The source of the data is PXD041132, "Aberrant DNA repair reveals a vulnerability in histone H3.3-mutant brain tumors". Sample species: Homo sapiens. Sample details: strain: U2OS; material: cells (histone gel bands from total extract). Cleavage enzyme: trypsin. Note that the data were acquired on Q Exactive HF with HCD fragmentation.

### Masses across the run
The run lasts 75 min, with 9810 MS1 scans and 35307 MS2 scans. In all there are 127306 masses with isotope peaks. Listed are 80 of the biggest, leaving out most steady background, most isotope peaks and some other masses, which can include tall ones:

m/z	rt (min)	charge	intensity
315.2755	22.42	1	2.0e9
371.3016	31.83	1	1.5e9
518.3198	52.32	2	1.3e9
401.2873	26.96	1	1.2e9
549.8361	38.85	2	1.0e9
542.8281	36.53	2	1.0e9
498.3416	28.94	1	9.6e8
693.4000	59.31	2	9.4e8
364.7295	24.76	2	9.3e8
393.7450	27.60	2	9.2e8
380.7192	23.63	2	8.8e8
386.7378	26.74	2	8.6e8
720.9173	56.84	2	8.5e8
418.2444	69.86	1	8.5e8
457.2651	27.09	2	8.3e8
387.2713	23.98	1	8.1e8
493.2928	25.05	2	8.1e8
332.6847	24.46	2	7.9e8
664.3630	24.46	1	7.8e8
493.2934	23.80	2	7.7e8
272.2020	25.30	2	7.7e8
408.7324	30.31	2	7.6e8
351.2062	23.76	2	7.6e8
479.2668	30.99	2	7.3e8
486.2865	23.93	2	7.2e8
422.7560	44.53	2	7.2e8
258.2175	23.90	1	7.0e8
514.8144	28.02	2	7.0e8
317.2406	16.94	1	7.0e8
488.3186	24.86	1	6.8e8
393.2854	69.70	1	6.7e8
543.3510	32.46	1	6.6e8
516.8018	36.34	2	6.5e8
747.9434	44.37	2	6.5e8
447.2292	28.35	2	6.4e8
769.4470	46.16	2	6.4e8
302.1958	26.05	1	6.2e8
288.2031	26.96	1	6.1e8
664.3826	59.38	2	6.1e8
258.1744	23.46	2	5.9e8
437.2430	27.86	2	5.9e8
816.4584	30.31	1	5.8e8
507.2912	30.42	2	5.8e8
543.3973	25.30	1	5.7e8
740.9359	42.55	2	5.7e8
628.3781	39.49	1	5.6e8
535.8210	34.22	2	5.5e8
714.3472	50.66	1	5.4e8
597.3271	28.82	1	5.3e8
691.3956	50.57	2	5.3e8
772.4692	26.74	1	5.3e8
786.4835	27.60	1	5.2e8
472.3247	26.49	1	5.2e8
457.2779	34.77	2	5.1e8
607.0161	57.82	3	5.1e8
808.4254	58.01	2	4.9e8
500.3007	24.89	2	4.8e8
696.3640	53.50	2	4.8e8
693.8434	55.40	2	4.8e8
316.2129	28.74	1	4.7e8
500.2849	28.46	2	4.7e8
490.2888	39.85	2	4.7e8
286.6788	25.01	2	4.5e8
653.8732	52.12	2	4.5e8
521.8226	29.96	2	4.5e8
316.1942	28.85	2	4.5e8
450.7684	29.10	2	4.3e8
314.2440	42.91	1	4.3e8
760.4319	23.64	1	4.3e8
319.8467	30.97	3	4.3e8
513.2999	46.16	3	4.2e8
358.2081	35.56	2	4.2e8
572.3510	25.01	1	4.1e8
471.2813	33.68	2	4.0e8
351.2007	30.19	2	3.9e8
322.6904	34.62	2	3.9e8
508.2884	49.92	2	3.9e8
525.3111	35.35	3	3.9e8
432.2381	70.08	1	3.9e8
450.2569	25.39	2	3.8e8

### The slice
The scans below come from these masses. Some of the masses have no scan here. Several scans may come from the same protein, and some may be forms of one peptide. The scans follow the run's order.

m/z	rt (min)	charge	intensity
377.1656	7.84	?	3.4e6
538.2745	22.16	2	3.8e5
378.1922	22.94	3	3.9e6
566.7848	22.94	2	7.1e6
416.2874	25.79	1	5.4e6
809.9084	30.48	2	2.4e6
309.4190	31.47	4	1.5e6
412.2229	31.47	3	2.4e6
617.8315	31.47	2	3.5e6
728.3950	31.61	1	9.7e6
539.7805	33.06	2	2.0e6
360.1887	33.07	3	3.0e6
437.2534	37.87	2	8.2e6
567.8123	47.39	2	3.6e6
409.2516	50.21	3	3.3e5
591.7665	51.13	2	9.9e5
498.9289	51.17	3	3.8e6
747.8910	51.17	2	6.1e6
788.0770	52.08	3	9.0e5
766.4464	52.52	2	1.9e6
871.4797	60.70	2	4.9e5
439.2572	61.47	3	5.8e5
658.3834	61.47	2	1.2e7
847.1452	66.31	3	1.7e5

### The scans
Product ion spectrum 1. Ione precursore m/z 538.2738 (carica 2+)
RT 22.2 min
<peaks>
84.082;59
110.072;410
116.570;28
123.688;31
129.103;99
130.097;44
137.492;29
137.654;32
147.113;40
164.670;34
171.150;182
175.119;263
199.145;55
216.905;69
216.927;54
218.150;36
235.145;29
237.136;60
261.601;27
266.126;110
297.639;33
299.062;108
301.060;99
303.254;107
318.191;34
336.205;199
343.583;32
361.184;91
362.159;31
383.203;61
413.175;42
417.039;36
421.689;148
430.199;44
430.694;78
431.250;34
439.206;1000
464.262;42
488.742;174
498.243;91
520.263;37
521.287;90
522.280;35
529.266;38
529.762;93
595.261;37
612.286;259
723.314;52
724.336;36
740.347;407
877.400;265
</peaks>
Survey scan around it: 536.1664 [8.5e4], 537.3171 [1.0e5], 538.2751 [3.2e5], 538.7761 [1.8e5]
Matched peaks: 110.072 (immonium H); 171.150 (a2); 175.119 (y1); 199.145 (b2); 237.136 (int VH); 266.126 (int HQ); 297.639 (y5-H2O^2); 318.191 (b3-H2O); 336.205 (b3); 361.184 (y3); 362.159 (y6-NH3^2); 430.199 (y7-H2O^2); 430.694 (y7-NH3^2); 439.206 (y7^2); 464.262 (b4); 488.742 (y8^2); 498.243 (y4); 529.266 (p-H2O^2); 529.762 (p-NH3^2); 595.261 (y5-NH3); 612.286 (y5); 723.314 (y6-NH3); 740.347 (y6); 877.400 (y7)
Candidates:
* VVHQNHGER 0.99

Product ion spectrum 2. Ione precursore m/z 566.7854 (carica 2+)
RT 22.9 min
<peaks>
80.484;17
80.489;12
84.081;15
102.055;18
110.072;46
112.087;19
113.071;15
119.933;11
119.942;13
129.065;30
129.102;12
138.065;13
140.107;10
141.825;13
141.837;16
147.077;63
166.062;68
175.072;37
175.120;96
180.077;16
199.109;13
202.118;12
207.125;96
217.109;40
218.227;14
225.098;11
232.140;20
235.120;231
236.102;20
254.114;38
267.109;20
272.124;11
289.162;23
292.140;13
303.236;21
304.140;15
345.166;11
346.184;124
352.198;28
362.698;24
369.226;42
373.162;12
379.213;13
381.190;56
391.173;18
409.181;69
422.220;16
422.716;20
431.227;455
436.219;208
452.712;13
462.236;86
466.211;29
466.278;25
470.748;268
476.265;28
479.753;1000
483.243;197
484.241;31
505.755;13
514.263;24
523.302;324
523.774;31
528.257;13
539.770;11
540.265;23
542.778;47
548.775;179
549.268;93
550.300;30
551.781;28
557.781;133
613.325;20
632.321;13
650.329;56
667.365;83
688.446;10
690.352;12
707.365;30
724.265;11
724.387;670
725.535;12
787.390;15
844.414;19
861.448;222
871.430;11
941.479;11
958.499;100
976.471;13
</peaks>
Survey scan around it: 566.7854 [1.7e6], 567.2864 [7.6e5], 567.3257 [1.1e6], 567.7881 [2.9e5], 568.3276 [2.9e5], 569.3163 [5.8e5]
Matched peaks: 110.072 (immonium H); 112.087 (immonium R-NH3); 147.077 (a2); 175.072 (b2); 175.120 (y1); 207.125 (int PH-CO); 235.120 (int PH); 254.114 (b3-H2O); 272.124 (b3); 289.162 (y2); 292.140 (int PHG); 346.184 (y3); 362.698 (y6^2); 379.213 (int HGK(prop)); 381.190 (a4); 391.173 (b4-H2O); 409.181 (b4); 422.716 (y7-NH3^2); 431.227 (y7^2); 476.265 (int PHGK(prop)); 479.753 (y8^2); 483.243 (y4); 514.263 (y9-H2O^2); 557.781 (p-H2O^2); 613.325 (int PHGK(prop)H); 632.321 (b6-H2O); 650.329 (b6); 667.365 (y5); 707.365 (y6-NH3); 724.387 (y6); 787.390 (b7); 844.414 (b8); 861.448 (y7); 941.479 (y8-NH3); 958.499 (y8)
Candidates:
* SSPHGK(prop)HGNR 0.90

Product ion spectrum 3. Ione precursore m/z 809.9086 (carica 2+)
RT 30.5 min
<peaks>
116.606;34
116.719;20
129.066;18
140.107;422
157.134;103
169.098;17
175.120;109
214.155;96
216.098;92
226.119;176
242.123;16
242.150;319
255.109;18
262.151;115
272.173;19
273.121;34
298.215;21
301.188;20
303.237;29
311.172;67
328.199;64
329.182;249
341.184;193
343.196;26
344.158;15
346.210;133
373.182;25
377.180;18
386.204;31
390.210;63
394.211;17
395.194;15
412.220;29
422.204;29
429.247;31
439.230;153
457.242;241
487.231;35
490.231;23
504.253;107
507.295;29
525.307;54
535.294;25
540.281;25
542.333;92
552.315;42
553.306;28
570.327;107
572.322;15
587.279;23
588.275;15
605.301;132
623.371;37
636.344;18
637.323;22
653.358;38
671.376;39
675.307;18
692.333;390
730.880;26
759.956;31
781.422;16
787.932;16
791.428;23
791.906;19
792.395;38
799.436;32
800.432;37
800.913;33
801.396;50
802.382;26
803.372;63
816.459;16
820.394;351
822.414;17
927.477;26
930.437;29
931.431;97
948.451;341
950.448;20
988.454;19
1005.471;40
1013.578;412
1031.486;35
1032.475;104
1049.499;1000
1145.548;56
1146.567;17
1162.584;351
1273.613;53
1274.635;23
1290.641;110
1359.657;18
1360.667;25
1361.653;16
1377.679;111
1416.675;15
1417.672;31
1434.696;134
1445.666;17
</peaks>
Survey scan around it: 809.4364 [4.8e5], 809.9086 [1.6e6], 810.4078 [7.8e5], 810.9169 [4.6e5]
Matched peaks: 157.134 (a1); 175.120 (y1); 214.155 (a2); 216.098 (int SQ); 242.150 (b2); 255.109 (int GSQ-H2O); 262.151 (y2); 273.121 (int GSQ); 301.188 (a3); 311.172 (b3-H2O); 329.182 (b3); 343.196 (int QIT); 344.158 (int QQS); 373.182 (y3-NH3); 386.204 (int GSQI); 390.210 (y3); 429.247 (a4); 439.230 (b4-H2O); 457.242 (b4); 487.231 (y4-NH3); 504.253 (y4); 542.333 (a5); 552.315 (b5-H2O); 570.327 (b5); 588.275 (y5-NH3); 605.301 (y5); 653.358 (b6-H2O); 671.376 (b6); 675.307 (y6-NH3); 692.333 (y6); 781.422 (b7-H2O); 799.436 (b7); 800.913 (p-H2O^2); 801.396 (p-NH3^2); 802.382 (y7-H2O); 803.372 (y7-NH3); 820.394 (y7); 930.437 (y8-H2O); 931.431 (y8-NH3); 948.451 (y8); 1031.486 (y9-H2O); 1032.475 (y9-NH3); 1049.499 (y9); 1145.548 (y10-NH3); 1162.584 (y10); 1273.613 (y11-NH3); 1290.641 (y11); 1359.657 (y12-H2O); 1360.667 (y12-H2O isotope); 1377.679 (y12); 1416.675 (y13-H2O); 1417.672 (y13-NH3); 1434.696 (y13)
Candidates:
* K(prop)GSQITQQSTNQSR 0.85

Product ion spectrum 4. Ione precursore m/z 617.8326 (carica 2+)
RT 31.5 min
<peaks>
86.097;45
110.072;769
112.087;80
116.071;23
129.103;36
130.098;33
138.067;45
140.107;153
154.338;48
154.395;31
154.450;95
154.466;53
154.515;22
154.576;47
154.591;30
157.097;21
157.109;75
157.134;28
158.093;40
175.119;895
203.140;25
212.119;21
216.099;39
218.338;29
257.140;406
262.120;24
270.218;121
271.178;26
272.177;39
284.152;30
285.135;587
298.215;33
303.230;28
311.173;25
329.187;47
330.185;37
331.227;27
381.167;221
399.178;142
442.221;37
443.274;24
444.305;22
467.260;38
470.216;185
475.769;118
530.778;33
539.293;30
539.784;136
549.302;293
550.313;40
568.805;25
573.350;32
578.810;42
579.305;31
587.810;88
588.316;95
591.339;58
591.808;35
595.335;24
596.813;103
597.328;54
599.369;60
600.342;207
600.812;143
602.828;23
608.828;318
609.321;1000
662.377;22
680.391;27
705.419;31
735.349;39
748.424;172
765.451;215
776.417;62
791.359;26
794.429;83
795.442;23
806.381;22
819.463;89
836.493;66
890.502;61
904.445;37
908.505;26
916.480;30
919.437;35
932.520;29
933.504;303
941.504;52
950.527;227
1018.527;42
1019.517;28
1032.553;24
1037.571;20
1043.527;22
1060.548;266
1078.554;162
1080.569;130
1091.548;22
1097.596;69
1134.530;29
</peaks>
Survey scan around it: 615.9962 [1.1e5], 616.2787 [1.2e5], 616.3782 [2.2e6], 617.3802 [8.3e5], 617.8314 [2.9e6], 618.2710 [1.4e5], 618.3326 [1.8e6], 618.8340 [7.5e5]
Matched peaks: 86.097 (immonium L/I); 110.072 (immonium H); 112.087 (immonium R-NH3); 157.109 (y1-H2O); 158.093 (y1-NH3); 175.119 (y1); 257.140 (a2); 262.120 (int FN); 285.135 (b2); 381.167 (b3-H2O); 399.178 (b3); 442.221 (a4); 444.305 (y3); 467.260 (y8-NH3^2); 470.216 (b4); 475.769 (y8^2); 530.778 (b9^2); 549.302 (y9^2); 591.339 (int PSHIR); 608.828 (p-H2O^2); 609.321 (p-NH3^2); 748.424 (y6-NH3); 765.451 (y6); 791.359 (b7); 819.463 (y7-NH3); 836.493 (y7); 904.445 (b8); 932.520 (y8-H2O); 933.504 (y8-NH3); 950.527 (y8); 1032.553 (a9); 1043.527 (b9-NH3); 1060.548 (b9); 1080.569 (y9-NH3); 1097.596 (y9)
Candidates:
* HFNAPSHIRR 0.99

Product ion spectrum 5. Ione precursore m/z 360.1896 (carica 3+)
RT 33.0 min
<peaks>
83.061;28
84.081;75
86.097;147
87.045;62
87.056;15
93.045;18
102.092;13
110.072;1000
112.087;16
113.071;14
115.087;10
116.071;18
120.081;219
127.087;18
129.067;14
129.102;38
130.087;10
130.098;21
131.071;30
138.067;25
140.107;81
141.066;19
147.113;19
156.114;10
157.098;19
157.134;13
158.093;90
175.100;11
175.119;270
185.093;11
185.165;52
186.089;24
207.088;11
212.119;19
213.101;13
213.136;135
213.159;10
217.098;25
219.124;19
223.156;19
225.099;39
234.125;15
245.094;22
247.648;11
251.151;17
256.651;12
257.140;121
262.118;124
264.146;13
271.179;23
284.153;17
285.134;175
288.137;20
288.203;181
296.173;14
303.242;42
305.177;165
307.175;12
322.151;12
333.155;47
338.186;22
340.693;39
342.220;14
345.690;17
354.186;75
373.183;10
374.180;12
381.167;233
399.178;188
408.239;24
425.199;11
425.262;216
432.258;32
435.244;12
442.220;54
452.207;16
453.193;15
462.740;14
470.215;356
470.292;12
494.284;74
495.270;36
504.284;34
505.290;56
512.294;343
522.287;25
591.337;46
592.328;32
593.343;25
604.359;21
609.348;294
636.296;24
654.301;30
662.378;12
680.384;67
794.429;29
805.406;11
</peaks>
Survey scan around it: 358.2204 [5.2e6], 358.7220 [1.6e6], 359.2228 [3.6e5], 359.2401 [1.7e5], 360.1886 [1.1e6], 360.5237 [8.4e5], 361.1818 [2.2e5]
Against scan 4, the neutral mass is about 156.10 Da lighter. Shared peaks include scan 4's b2, b3, b4 and y1. Moved by the same mass: that scan's y3 to 288.203 (y2 here), y6 to 609.348 (y5 here), y7 to 680.384 (y6 here), y8 to 794.429 (y7 here).
Matched peaks: 86.097 (immonium L/I); 87.056 (immonium N); 110.072 (immonium H); 112.087 (immonium R-NH3); 120.081 (immonium F); 157.098 (int PS-CO); 158.093 (y1-NH3); 175.119 (y1); 185.093 (int PS); 186.089 (int NA); 207.088 (int SH-H2O); 213.136 (y3^2); 223.156 (int HI-CO); 225.099 (int SH); 234.125 (int FN-CO); 247.648 (y4-H2O^2); 251.151 (int HI); 256.651 (y4^2); 257.140 (a2); 262.118 (int FN); 271.179 (y2-NH3); 285.134 (b2); 288.203 (y2); 296.173 (y5-H2O^2); 305.177 (y5^2); 322.151 (int PSH); 333.155 (int FNA); 340.693 (y6^2); 354.186 (p-H2O^3); 381.167 (b3-H2O); 399.178 (b3); 408.239 (y3-NH3); 425.262 (y3); 442.220 (a4); 452.207 (b4-H2O); 453.193 (b4-NH3); 462.740 (y8-NH3^2); 470.215 (b4); 494.284 (y4-H2O); 495.270 (y4-NH3); 512.294 (y4); 591.337 (y5-H2O); 609.348 (y5); 654.301 (b6); 662.378 (y6-H2O); 680.384 (y6); 794.429 (y7)
Candidates:
* HFNAPSHIR 0.99

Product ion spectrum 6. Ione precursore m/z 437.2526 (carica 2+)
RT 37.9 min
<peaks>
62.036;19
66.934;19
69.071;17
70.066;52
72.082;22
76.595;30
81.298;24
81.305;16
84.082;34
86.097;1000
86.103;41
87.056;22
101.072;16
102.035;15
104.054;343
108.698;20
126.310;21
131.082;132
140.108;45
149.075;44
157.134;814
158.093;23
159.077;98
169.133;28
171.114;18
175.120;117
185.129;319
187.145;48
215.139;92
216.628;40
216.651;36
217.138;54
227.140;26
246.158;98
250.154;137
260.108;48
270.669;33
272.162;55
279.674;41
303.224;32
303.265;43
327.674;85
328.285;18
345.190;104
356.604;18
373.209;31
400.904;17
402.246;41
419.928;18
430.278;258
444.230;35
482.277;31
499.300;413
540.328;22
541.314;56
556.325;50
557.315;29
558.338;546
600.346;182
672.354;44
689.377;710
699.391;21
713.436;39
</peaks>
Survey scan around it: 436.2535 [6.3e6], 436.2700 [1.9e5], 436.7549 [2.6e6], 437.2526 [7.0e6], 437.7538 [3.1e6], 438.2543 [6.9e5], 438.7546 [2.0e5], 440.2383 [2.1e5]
Matched peaks: 86.097 (immonium L/I); 101.072 (immonium Q); 104.054 (immonium M); 157.134 (a2); 158.093 (y1-NH3); 175.120 (y1); 185.129 (b2); 246.158 (y2); 260.108 (int MQ); 279.674 (y4^2); 345.190 (y5^2); 430.278 (y3); 444.230 (b4); 540.328 (y4-H2O); 541.314 (y4-NH3); 557.315 (int LMQK(prop)); 558.338 (y4); 672.354 (y5-NH3); 689.377 (y5); 699.391 (b6)
Candidates:
* ALMQK(prop)AR 0.90

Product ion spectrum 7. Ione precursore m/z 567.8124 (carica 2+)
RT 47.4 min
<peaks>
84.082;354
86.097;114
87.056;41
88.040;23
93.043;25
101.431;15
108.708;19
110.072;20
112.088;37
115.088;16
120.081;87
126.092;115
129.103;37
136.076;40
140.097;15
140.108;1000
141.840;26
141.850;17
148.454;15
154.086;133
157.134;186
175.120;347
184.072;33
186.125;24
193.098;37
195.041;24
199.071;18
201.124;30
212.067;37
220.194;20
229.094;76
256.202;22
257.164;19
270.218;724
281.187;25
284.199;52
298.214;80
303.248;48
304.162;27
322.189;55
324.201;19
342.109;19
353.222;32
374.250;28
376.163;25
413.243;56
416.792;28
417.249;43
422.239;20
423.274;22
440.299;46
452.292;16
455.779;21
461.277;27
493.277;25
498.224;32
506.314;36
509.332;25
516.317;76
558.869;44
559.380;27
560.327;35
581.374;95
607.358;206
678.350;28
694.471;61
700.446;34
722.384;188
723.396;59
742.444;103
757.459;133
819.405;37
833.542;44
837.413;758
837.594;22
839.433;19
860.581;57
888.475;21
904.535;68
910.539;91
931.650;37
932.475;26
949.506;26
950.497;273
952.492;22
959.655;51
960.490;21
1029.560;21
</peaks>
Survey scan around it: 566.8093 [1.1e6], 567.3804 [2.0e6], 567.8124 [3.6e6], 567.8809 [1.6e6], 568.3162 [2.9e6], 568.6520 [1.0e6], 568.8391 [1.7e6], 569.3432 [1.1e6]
Matched peaks: 86.097 (immonium L/I); 88.040 (immonium D); 112.088 (immonium R-NH3); 120.081 (immonium F); 157.134 (a1); 175.120 (y1); 270.218 (a2); 281.187 (b2-NH3); 298.214 (b2); 322.189 (y2); 413.243 (b3); 506.314 (y3); 607.358 (y4); 722.384 (y5); 819.405 (y6-H2O); 837.413 (y6); 950.497 (y7)
Candidates:
* K(prop)LDDTK(prop)FR 0.90

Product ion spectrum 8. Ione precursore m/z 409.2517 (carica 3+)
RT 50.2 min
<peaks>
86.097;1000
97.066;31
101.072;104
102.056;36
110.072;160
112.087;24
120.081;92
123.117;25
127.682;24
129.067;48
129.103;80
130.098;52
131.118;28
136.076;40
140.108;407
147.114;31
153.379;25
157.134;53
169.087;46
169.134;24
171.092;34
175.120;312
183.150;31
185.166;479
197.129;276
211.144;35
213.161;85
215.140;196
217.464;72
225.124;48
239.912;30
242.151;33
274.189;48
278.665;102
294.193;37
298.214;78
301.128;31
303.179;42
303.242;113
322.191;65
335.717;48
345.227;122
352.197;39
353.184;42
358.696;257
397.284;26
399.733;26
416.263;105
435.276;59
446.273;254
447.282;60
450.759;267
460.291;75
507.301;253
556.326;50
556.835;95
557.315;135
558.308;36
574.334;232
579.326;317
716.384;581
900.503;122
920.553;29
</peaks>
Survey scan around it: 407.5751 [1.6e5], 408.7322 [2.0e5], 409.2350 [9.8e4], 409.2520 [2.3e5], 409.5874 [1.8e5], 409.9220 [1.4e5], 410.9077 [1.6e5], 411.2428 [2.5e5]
Matched peaks: 86.097 (immonium L/I); 101.072 (immonium Q); 110.072 (immonium H); 112.087 (immonium R-NH3); 136.076 (immonium Y); 175.120 (y1); 185.166 (a2); 213.161 (b2); 242.151 (int LQ); 294.193 (int K(prop)H-CO); 298.214 (int LK(prop)); 301.128 (int HY); 303.179 (y2); 322.191 (int K(prop)H); 358.696 (y5^2); 397.284 (int VLK(prop)); 416.263 (y3); 435.276 (int LK(prop)H); 450.759 (y6^2); 507.301 (y7^2); 556.835 (y8^2); 579.326 (y4); 716.384 (y5); 900.503 (y6)
Candidates:
* LVLK(prop)HYLQR 0.90

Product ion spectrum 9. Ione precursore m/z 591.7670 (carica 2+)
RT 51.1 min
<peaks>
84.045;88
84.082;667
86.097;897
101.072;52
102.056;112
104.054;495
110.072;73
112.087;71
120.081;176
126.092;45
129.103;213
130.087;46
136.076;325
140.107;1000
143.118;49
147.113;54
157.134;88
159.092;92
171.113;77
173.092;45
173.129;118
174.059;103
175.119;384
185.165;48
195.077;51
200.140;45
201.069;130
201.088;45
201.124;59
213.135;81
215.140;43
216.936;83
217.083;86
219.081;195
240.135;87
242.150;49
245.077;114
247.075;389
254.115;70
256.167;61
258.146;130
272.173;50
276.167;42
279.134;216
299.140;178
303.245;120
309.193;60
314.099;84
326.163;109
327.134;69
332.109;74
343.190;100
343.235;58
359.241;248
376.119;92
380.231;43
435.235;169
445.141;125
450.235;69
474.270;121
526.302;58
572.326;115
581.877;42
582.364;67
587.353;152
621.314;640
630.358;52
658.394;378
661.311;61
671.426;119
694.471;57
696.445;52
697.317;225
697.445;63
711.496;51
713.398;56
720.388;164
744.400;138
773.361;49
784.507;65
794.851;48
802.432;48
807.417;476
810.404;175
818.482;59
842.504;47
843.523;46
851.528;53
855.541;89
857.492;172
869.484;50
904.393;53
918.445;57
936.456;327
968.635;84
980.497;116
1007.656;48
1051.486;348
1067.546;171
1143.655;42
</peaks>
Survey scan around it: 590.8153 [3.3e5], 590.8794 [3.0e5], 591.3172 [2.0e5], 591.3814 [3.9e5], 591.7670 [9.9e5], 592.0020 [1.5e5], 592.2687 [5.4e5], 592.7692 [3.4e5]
Matched peaks: 84.045 (immonium E-H2O); 102.056 (immonium E); 104.054 (immonium M); 112.087 (immonium R-NH3); 136.076 (immonium Y); 159.092 (immonium W); 219.081 (a2); 247.075 (b2); 279.134 (y2); 314.099 (int DES-H2O); 332.109 (int DES); 376.119 (b3); 435.235 (y3); 445.141 (b4-H2O); 621.314 (y4); 720.388 (y5); 807.417 (y6); 904.393 (b7); 918.445 (y7-H2O); 936.456 (y7); 1051.486 (y8)
Candidates:
* MDESVWRPY 0.99

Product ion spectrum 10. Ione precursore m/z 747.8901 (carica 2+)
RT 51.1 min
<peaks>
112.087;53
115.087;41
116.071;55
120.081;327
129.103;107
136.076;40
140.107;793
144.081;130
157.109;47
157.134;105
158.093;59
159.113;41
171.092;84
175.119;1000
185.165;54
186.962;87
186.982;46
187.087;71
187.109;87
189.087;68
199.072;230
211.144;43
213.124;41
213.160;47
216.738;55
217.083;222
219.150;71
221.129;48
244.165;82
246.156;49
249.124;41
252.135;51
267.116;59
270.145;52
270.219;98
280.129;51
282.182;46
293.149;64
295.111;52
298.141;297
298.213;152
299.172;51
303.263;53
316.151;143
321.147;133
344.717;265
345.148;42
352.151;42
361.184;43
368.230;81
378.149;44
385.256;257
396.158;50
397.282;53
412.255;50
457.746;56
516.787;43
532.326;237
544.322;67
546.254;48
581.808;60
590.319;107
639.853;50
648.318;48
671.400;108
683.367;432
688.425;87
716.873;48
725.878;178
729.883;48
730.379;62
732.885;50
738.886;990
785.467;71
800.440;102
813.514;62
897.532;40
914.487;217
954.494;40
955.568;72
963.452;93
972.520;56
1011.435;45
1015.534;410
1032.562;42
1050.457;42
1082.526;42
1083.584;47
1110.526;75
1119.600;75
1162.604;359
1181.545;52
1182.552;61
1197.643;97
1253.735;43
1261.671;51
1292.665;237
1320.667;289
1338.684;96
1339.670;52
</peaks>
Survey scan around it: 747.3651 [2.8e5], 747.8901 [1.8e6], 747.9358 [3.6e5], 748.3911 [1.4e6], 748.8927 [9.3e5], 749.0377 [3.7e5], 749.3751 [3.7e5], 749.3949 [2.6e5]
Matched peaks: 112.087 (immonium R-NH3); 120.081 (immonium F); 157.109 (y1-H2O); 158.093 (y1-NH3); 159.113 (int SV-CO); 175.119 (y1); 187.109 (int SV); 189.087 (a2); 199.072 (b2-H2O); 211.144 (int PL); 217.083 (b2); 221.129 (int FT-CO); 249.124 (int FT); 298.141 (b3-H2O); 316.151 (b3); 368.230 (y3-NH3); 385.256 (y3); 457.746 (y7-NH3^2); 516.787 (y8^2); 532.326 (y4); 546.254 (b5-H2O); 581.808 (y9-NH3^2); 590.319 (y9^2); 639.853 (y10^2); 671.400 (y5-NH3); 683.367 (y11^2); 688.425 (y5); 738.886 (p-H2O^2); 800.440 (y6-NH3); 914.487 (y7-NH3); 963.452 (b8); 1015.534 (y8-NH3); 1032.562 (y8); 1082.526 (a9); 1110.526 (b9); 1162.604 (y9-NH3); 1261.671 (y10-NH3); 1292.665 (a11); 1320.667 (b11)
Candidates:
* ESVFTNERFPLR 0.99

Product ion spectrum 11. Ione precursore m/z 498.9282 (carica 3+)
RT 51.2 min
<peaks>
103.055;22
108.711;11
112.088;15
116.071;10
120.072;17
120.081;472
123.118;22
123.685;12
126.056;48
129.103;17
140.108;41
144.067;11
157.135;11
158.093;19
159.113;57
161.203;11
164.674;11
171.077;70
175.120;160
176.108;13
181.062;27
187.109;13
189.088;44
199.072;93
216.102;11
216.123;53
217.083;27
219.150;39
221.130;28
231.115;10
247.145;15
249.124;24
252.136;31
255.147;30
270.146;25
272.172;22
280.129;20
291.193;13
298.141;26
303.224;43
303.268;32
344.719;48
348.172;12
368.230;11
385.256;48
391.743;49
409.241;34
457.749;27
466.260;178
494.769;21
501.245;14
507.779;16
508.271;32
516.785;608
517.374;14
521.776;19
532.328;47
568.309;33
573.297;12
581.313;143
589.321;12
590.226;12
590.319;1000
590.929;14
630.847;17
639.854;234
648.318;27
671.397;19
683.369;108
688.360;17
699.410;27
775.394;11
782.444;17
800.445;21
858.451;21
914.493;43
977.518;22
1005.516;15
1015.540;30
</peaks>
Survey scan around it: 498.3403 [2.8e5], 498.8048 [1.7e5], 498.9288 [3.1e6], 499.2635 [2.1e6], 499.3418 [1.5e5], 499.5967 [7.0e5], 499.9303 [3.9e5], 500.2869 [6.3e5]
Same neutral mass as scan 10, at another charge and at about the same time. The peaks in common include that scan's b2, y1, y3, y4, y8^2, y9^2, y10^2 and y11^2.
Matched peaks: 112.088 (immonium R-NH3); 120.081 (immonium F); 158.093 (y1-NH3); 159.113 (int SV-CO); 175.120 (y1); 187.109 (int SV); 189.088 (a2); 199.072 (b2-H2O); 217.083 (b2); 219.150 (int VF-CO); 221.130 (int FT-CO); 231.115 (int FT-H2O); 247.145 (int VF); 249.124 (int FT); 298.141 (b3-H2O); 344.719 (y5^2); 368.230 (y3-NH3); 385.256 (y3); 409.241 (y6^2); 457.749 (y7-NH3^2); 466.260 (y7^2); 501.245 (int TNER); 507.779 (y8-H2O^2); 508.271 (y8-NH3^2); 516.785 (y8^2); 532.328 (y4); 581.313 (y9-H2O^2); 590.319 (y9^2); 630.847 (y10-H2O^2); 639.854 (y10^2); 671.397 (y5-NH3); 683.369 (y11^2); 800.445 (y6-NH3); 914.493 (y7-NH3); 1015.540 (y8-NH3)
Candidates:
* ESVFTNERFPLR 0.99

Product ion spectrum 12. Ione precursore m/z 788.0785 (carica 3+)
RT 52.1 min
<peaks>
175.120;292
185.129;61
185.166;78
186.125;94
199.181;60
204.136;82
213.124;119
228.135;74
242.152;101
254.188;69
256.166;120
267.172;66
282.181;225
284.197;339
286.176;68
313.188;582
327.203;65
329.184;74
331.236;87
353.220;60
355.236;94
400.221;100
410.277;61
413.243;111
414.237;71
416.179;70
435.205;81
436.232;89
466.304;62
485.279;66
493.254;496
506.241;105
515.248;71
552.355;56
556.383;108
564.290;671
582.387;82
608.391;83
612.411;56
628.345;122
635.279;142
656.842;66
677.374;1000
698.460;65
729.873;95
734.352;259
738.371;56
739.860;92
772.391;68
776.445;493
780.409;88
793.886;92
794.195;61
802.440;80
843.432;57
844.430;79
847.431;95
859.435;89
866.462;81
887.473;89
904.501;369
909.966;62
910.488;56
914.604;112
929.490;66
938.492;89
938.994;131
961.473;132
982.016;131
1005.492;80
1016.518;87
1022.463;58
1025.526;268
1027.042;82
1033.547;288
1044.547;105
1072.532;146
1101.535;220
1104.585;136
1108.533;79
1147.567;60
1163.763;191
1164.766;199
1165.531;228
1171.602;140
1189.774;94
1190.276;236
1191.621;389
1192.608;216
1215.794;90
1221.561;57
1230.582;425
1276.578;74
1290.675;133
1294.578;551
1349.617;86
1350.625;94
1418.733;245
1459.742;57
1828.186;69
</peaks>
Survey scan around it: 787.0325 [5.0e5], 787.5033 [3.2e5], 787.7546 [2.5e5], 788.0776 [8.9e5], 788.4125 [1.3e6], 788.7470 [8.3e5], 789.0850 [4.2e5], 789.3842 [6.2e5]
Matched peaks: 175.120 (y1); 185.129 (int IA); 186.125 (int GK); 228.135 (int QV); 242.152 (int GK(prop)); 284.197 (int VIA); 313.188 (b3); 329.184 (int GK(prop)S); 400.221 (b4); 416.179 (int SAEQ); 436.232 (y3); 493.254 (y4); 564.290 (y5); 677.374 (y6); 729.873 (b17^2); 776.445 (y7); 793.886 (b18^2); 802.440 (y16^2); 843.432 (b19^2); 866.462 (y18^2); 887.473 (y8-NH3); 904.501 (y8); 929.490 (y20-H2O^2); 938.492 (y20^2); 938.994 (y20^2 isotope); 982.016 (y21^2); 1016.518 (y9-NH3); 1025.526 (y22^2); 1033.547 (y9); 1044.547 (a13); 1072.532 (b13); 1104.585 (y10); 1171.602 (b14); 1191.621 (y11); 1290.675 (y12); 1418.733 (y14)
Candidates:
* AGK(prop)SSGSGAGKGAVSAEQVIAGFNR 0.90

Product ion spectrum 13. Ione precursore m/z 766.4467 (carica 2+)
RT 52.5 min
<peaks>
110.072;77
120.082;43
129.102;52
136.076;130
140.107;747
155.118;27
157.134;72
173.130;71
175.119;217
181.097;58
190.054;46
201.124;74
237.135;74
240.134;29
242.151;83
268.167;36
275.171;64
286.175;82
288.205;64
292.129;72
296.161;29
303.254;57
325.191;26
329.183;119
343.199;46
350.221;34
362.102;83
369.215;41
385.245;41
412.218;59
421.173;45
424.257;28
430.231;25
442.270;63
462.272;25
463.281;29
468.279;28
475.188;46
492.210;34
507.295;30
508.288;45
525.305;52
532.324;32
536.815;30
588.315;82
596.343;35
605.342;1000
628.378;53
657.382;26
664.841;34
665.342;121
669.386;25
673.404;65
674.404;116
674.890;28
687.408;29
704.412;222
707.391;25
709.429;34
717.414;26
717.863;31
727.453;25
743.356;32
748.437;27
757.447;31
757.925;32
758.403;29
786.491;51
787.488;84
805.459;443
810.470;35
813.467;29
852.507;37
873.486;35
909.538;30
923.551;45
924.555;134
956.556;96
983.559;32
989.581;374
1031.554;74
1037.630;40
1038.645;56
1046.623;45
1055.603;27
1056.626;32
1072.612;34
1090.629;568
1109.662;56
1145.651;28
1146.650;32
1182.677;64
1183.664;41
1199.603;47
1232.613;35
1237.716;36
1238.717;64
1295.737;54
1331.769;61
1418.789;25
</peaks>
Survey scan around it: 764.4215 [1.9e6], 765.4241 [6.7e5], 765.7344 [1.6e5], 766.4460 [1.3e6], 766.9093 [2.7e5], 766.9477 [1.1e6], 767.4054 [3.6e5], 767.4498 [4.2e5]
Matched peaks: 136.076 (immonium Y); 173.130 (a2); 175.119 (y1); 201.124 (b2); 240.134 (b3-H2O); 242.151 (int GK(prop)); 268.167 (int K(prop)T-H2O); 286.175 (int K(prop)T); 288.205 (y2); 329.183 (int SGK(prop)); 343.199 (int GK(prop)T); 385.245 (int K(prop)TV); 424.257 (b4-H2O); 430.231 (int SGK(prop)T); 442.270 (b4); 508.288 (y4); 525.305 (b5-H2O); 536.815 (y9-H2O^2); 588.315 (y5-NH3); 605.342 (y5); 657.382 (y11-H2O^2); 704.412 (y6); 709.429 (b6-H2O); 757.447 (p-H2O^2); 805.459 (y7); 810.470 (b7-H2O); 909.538 (b8-H2O); 989.581 (y8); 1072.612 (y9-H2O); 1090.629 (y9); 1331.769 (y11)
Candidates:
* LSGK(prop)TK(prop)TVPGYLR 0.90

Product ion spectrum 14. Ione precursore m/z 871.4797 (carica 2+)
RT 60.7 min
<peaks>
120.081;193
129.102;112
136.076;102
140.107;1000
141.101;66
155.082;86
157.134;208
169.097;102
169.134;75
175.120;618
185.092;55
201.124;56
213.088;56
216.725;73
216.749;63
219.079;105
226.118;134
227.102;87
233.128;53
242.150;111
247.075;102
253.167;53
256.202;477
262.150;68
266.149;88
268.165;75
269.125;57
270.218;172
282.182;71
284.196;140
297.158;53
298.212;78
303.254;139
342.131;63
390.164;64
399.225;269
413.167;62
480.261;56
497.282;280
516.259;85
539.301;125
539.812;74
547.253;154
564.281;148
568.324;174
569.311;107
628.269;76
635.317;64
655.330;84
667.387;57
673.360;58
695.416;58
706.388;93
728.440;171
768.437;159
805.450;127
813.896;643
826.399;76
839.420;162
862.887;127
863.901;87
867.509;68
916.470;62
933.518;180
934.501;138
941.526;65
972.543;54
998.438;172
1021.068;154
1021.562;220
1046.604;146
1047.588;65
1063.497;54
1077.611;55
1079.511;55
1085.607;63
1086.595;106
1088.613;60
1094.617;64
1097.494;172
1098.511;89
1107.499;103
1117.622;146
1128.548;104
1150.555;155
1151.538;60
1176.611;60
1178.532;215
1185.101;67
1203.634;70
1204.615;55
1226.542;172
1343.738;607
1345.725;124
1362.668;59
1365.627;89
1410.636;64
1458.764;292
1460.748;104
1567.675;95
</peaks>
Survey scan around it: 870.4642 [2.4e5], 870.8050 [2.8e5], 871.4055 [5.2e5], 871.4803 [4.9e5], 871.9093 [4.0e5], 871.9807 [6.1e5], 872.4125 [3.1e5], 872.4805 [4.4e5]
Matched peaks: 120.081 (immonium F); 157.134 (a1); 175.120 (y1); 256.202 (a2); 284.196 (b2); 342.131 (int DPE); 399.225 (b3); 413.167 (int DPEA); 706.388 (y5); 933.518 (y7); 1046.604 (y8); 1343.738 (y11); 1458.764 (y12)
Candidates:
* K(prop)VDPEALQVFK(prop)EAR 0.85

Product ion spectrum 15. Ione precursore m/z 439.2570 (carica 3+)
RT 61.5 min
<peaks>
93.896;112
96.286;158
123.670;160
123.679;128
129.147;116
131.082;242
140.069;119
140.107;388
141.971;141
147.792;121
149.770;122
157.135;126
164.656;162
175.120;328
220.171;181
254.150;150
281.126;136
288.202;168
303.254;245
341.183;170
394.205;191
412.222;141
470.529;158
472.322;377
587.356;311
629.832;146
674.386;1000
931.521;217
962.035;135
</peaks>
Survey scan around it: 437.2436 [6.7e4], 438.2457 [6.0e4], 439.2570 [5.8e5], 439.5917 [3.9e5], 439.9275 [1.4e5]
Matched peaks: 131.082 (a2); 175.120 (y1); 254.150 (b3-H2O); 288.202 (y2); 472.322 (y3); 587.356 (y4); 674.386 (y5); 931.521 (y8)
Candidates:
* ASLISAVSDK(prop)LR 0.90

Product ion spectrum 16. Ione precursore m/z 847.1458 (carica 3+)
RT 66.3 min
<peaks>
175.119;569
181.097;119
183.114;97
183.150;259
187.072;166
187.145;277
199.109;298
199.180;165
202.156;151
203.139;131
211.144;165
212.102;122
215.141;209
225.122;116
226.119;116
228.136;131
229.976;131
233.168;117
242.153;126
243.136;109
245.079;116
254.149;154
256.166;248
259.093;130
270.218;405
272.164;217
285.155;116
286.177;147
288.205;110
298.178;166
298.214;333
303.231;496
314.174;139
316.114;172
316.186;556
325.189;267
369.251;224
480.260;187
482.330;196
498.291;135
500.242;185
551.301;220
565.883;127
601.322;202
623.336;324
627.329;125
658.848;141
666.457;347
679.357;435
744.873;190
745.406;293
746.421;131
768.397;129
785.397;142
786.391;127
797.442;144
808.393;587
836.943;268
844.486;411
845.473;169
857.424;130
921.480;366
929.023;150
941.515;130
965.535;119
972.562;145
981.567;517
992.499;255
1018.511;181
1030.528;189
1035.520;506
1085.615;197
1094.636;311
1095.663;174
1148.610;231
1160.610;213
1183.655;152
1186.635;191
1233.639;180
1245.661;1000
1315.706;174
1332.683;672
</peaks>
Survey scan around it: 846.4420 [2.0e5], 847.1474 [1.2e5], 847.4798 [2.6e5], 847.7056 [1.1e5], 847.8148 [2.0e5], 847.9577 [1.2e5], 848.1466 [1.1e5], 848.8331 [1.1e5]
Matched peaks: 175.119 (y1); 270.218 (a2); 298.178 (int LSP); 298.214 (b2); 316.114 (int GEE); 325.189 (int PLN); 369.251 (int IAK(prop)); 480.260 (y4); 482.330 (b4); 551.301 (y5); 623.336 (y11^2); 666.457 (b5); 679.357 (y6); 808.393 (y7); 921.480 (y8); 981.567 (b8); 1018.511 (y9-NH3); 1035.520 (y9); 1094.636 (b9); 1148.610 (y10); 1245.661 (y11); 1332.683 (y12)
Candidates:
* K(prop)IIAK(prop)GEELLSPLNLEQAAYAR 0.80
* (prop)-KIIAK(prop)GEELLSPLNLEQAAYAR 0.10

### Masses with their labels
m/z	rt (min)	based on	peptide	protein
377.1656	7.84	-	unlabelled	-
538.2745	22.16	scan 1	VVHQNHGER	MYO1C
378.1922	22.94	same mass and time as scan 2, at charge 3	SSPHGK(prop)HGNR	CRKL
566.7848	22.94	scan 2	SSPHGK(prop)HGNR	CRKL
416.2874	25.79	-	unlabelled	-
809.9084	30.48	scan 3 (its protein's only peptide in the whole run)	K(prop)GSQITQQSTNQSR	CDK9 (rests on one peptide)
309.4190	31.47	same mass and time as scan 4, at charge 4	HFNAPSHIRR	RPL26
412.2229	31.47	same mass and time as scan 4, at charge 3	HFNAPSHIRR	RPL26
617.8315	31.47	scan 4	HFNAPSHIRR	RPL26
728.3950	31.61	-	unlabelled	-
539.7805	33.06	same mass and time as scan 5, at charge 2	HFNAPSHIR	RPL26
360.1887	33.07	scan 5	HFNAPSHIR	RPL26
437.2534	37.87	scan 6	ALMQK(prop)AR	TSG101
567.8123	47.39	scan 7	K(prop)LDDTK(prop)FR	SRSF9
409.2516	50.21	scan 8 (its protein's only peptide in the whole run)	LVLK(prop)HYLQR	RUSF1 (rests on one peptide)
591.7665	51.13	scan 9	MDESVWRPY	RUNX2
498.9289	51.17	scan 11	ESVFTNERFPLR	BUD23
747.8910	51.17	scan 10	ESVFTNERFPLR	BUD23
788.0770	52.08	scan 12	AGK(prop)SSGSGAGKGAVSAEQVIAGFNR	PFDN2
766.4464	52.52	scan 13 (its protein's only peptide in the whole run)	LSGK(prop)TK(prop)TVPGYLR	MVB12A (rests on one peptide)
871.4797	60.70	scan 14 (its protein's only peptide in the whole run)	K(prop)VDPEALQVFK(prop)EAR	ASB1 (rests on one peptide)
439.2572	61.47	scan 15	ASLISAVSDK(prop)LR	TSG101
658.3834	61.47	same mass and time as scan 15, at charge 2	ASLISAVSDK(prop)LR	TSG101
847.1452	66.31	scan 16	K(prop)IIAK(prop)GEELLSPLNLEQAAYAR (site uncertain)	MYO1C

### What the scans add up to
- Scans 1 and 16: 2 peptides of Unconventional myosin-Ic (MYO1C, O00159). These scans cover residues 227-235 and 357-378 of its 1063 residues.
- Scans 4 and 5: 2 peptides of Large ribosomal subunit protein uL24 (RPL26, P61254). These scans cover residues 18-27 of its 145 residues.
- Scans 6 and 15: 2 peptides of Tumor susceptibility gene 101 protein (TSG101, Q99816). These scans cover residues 228-239 and 375-381 of its 390 residues.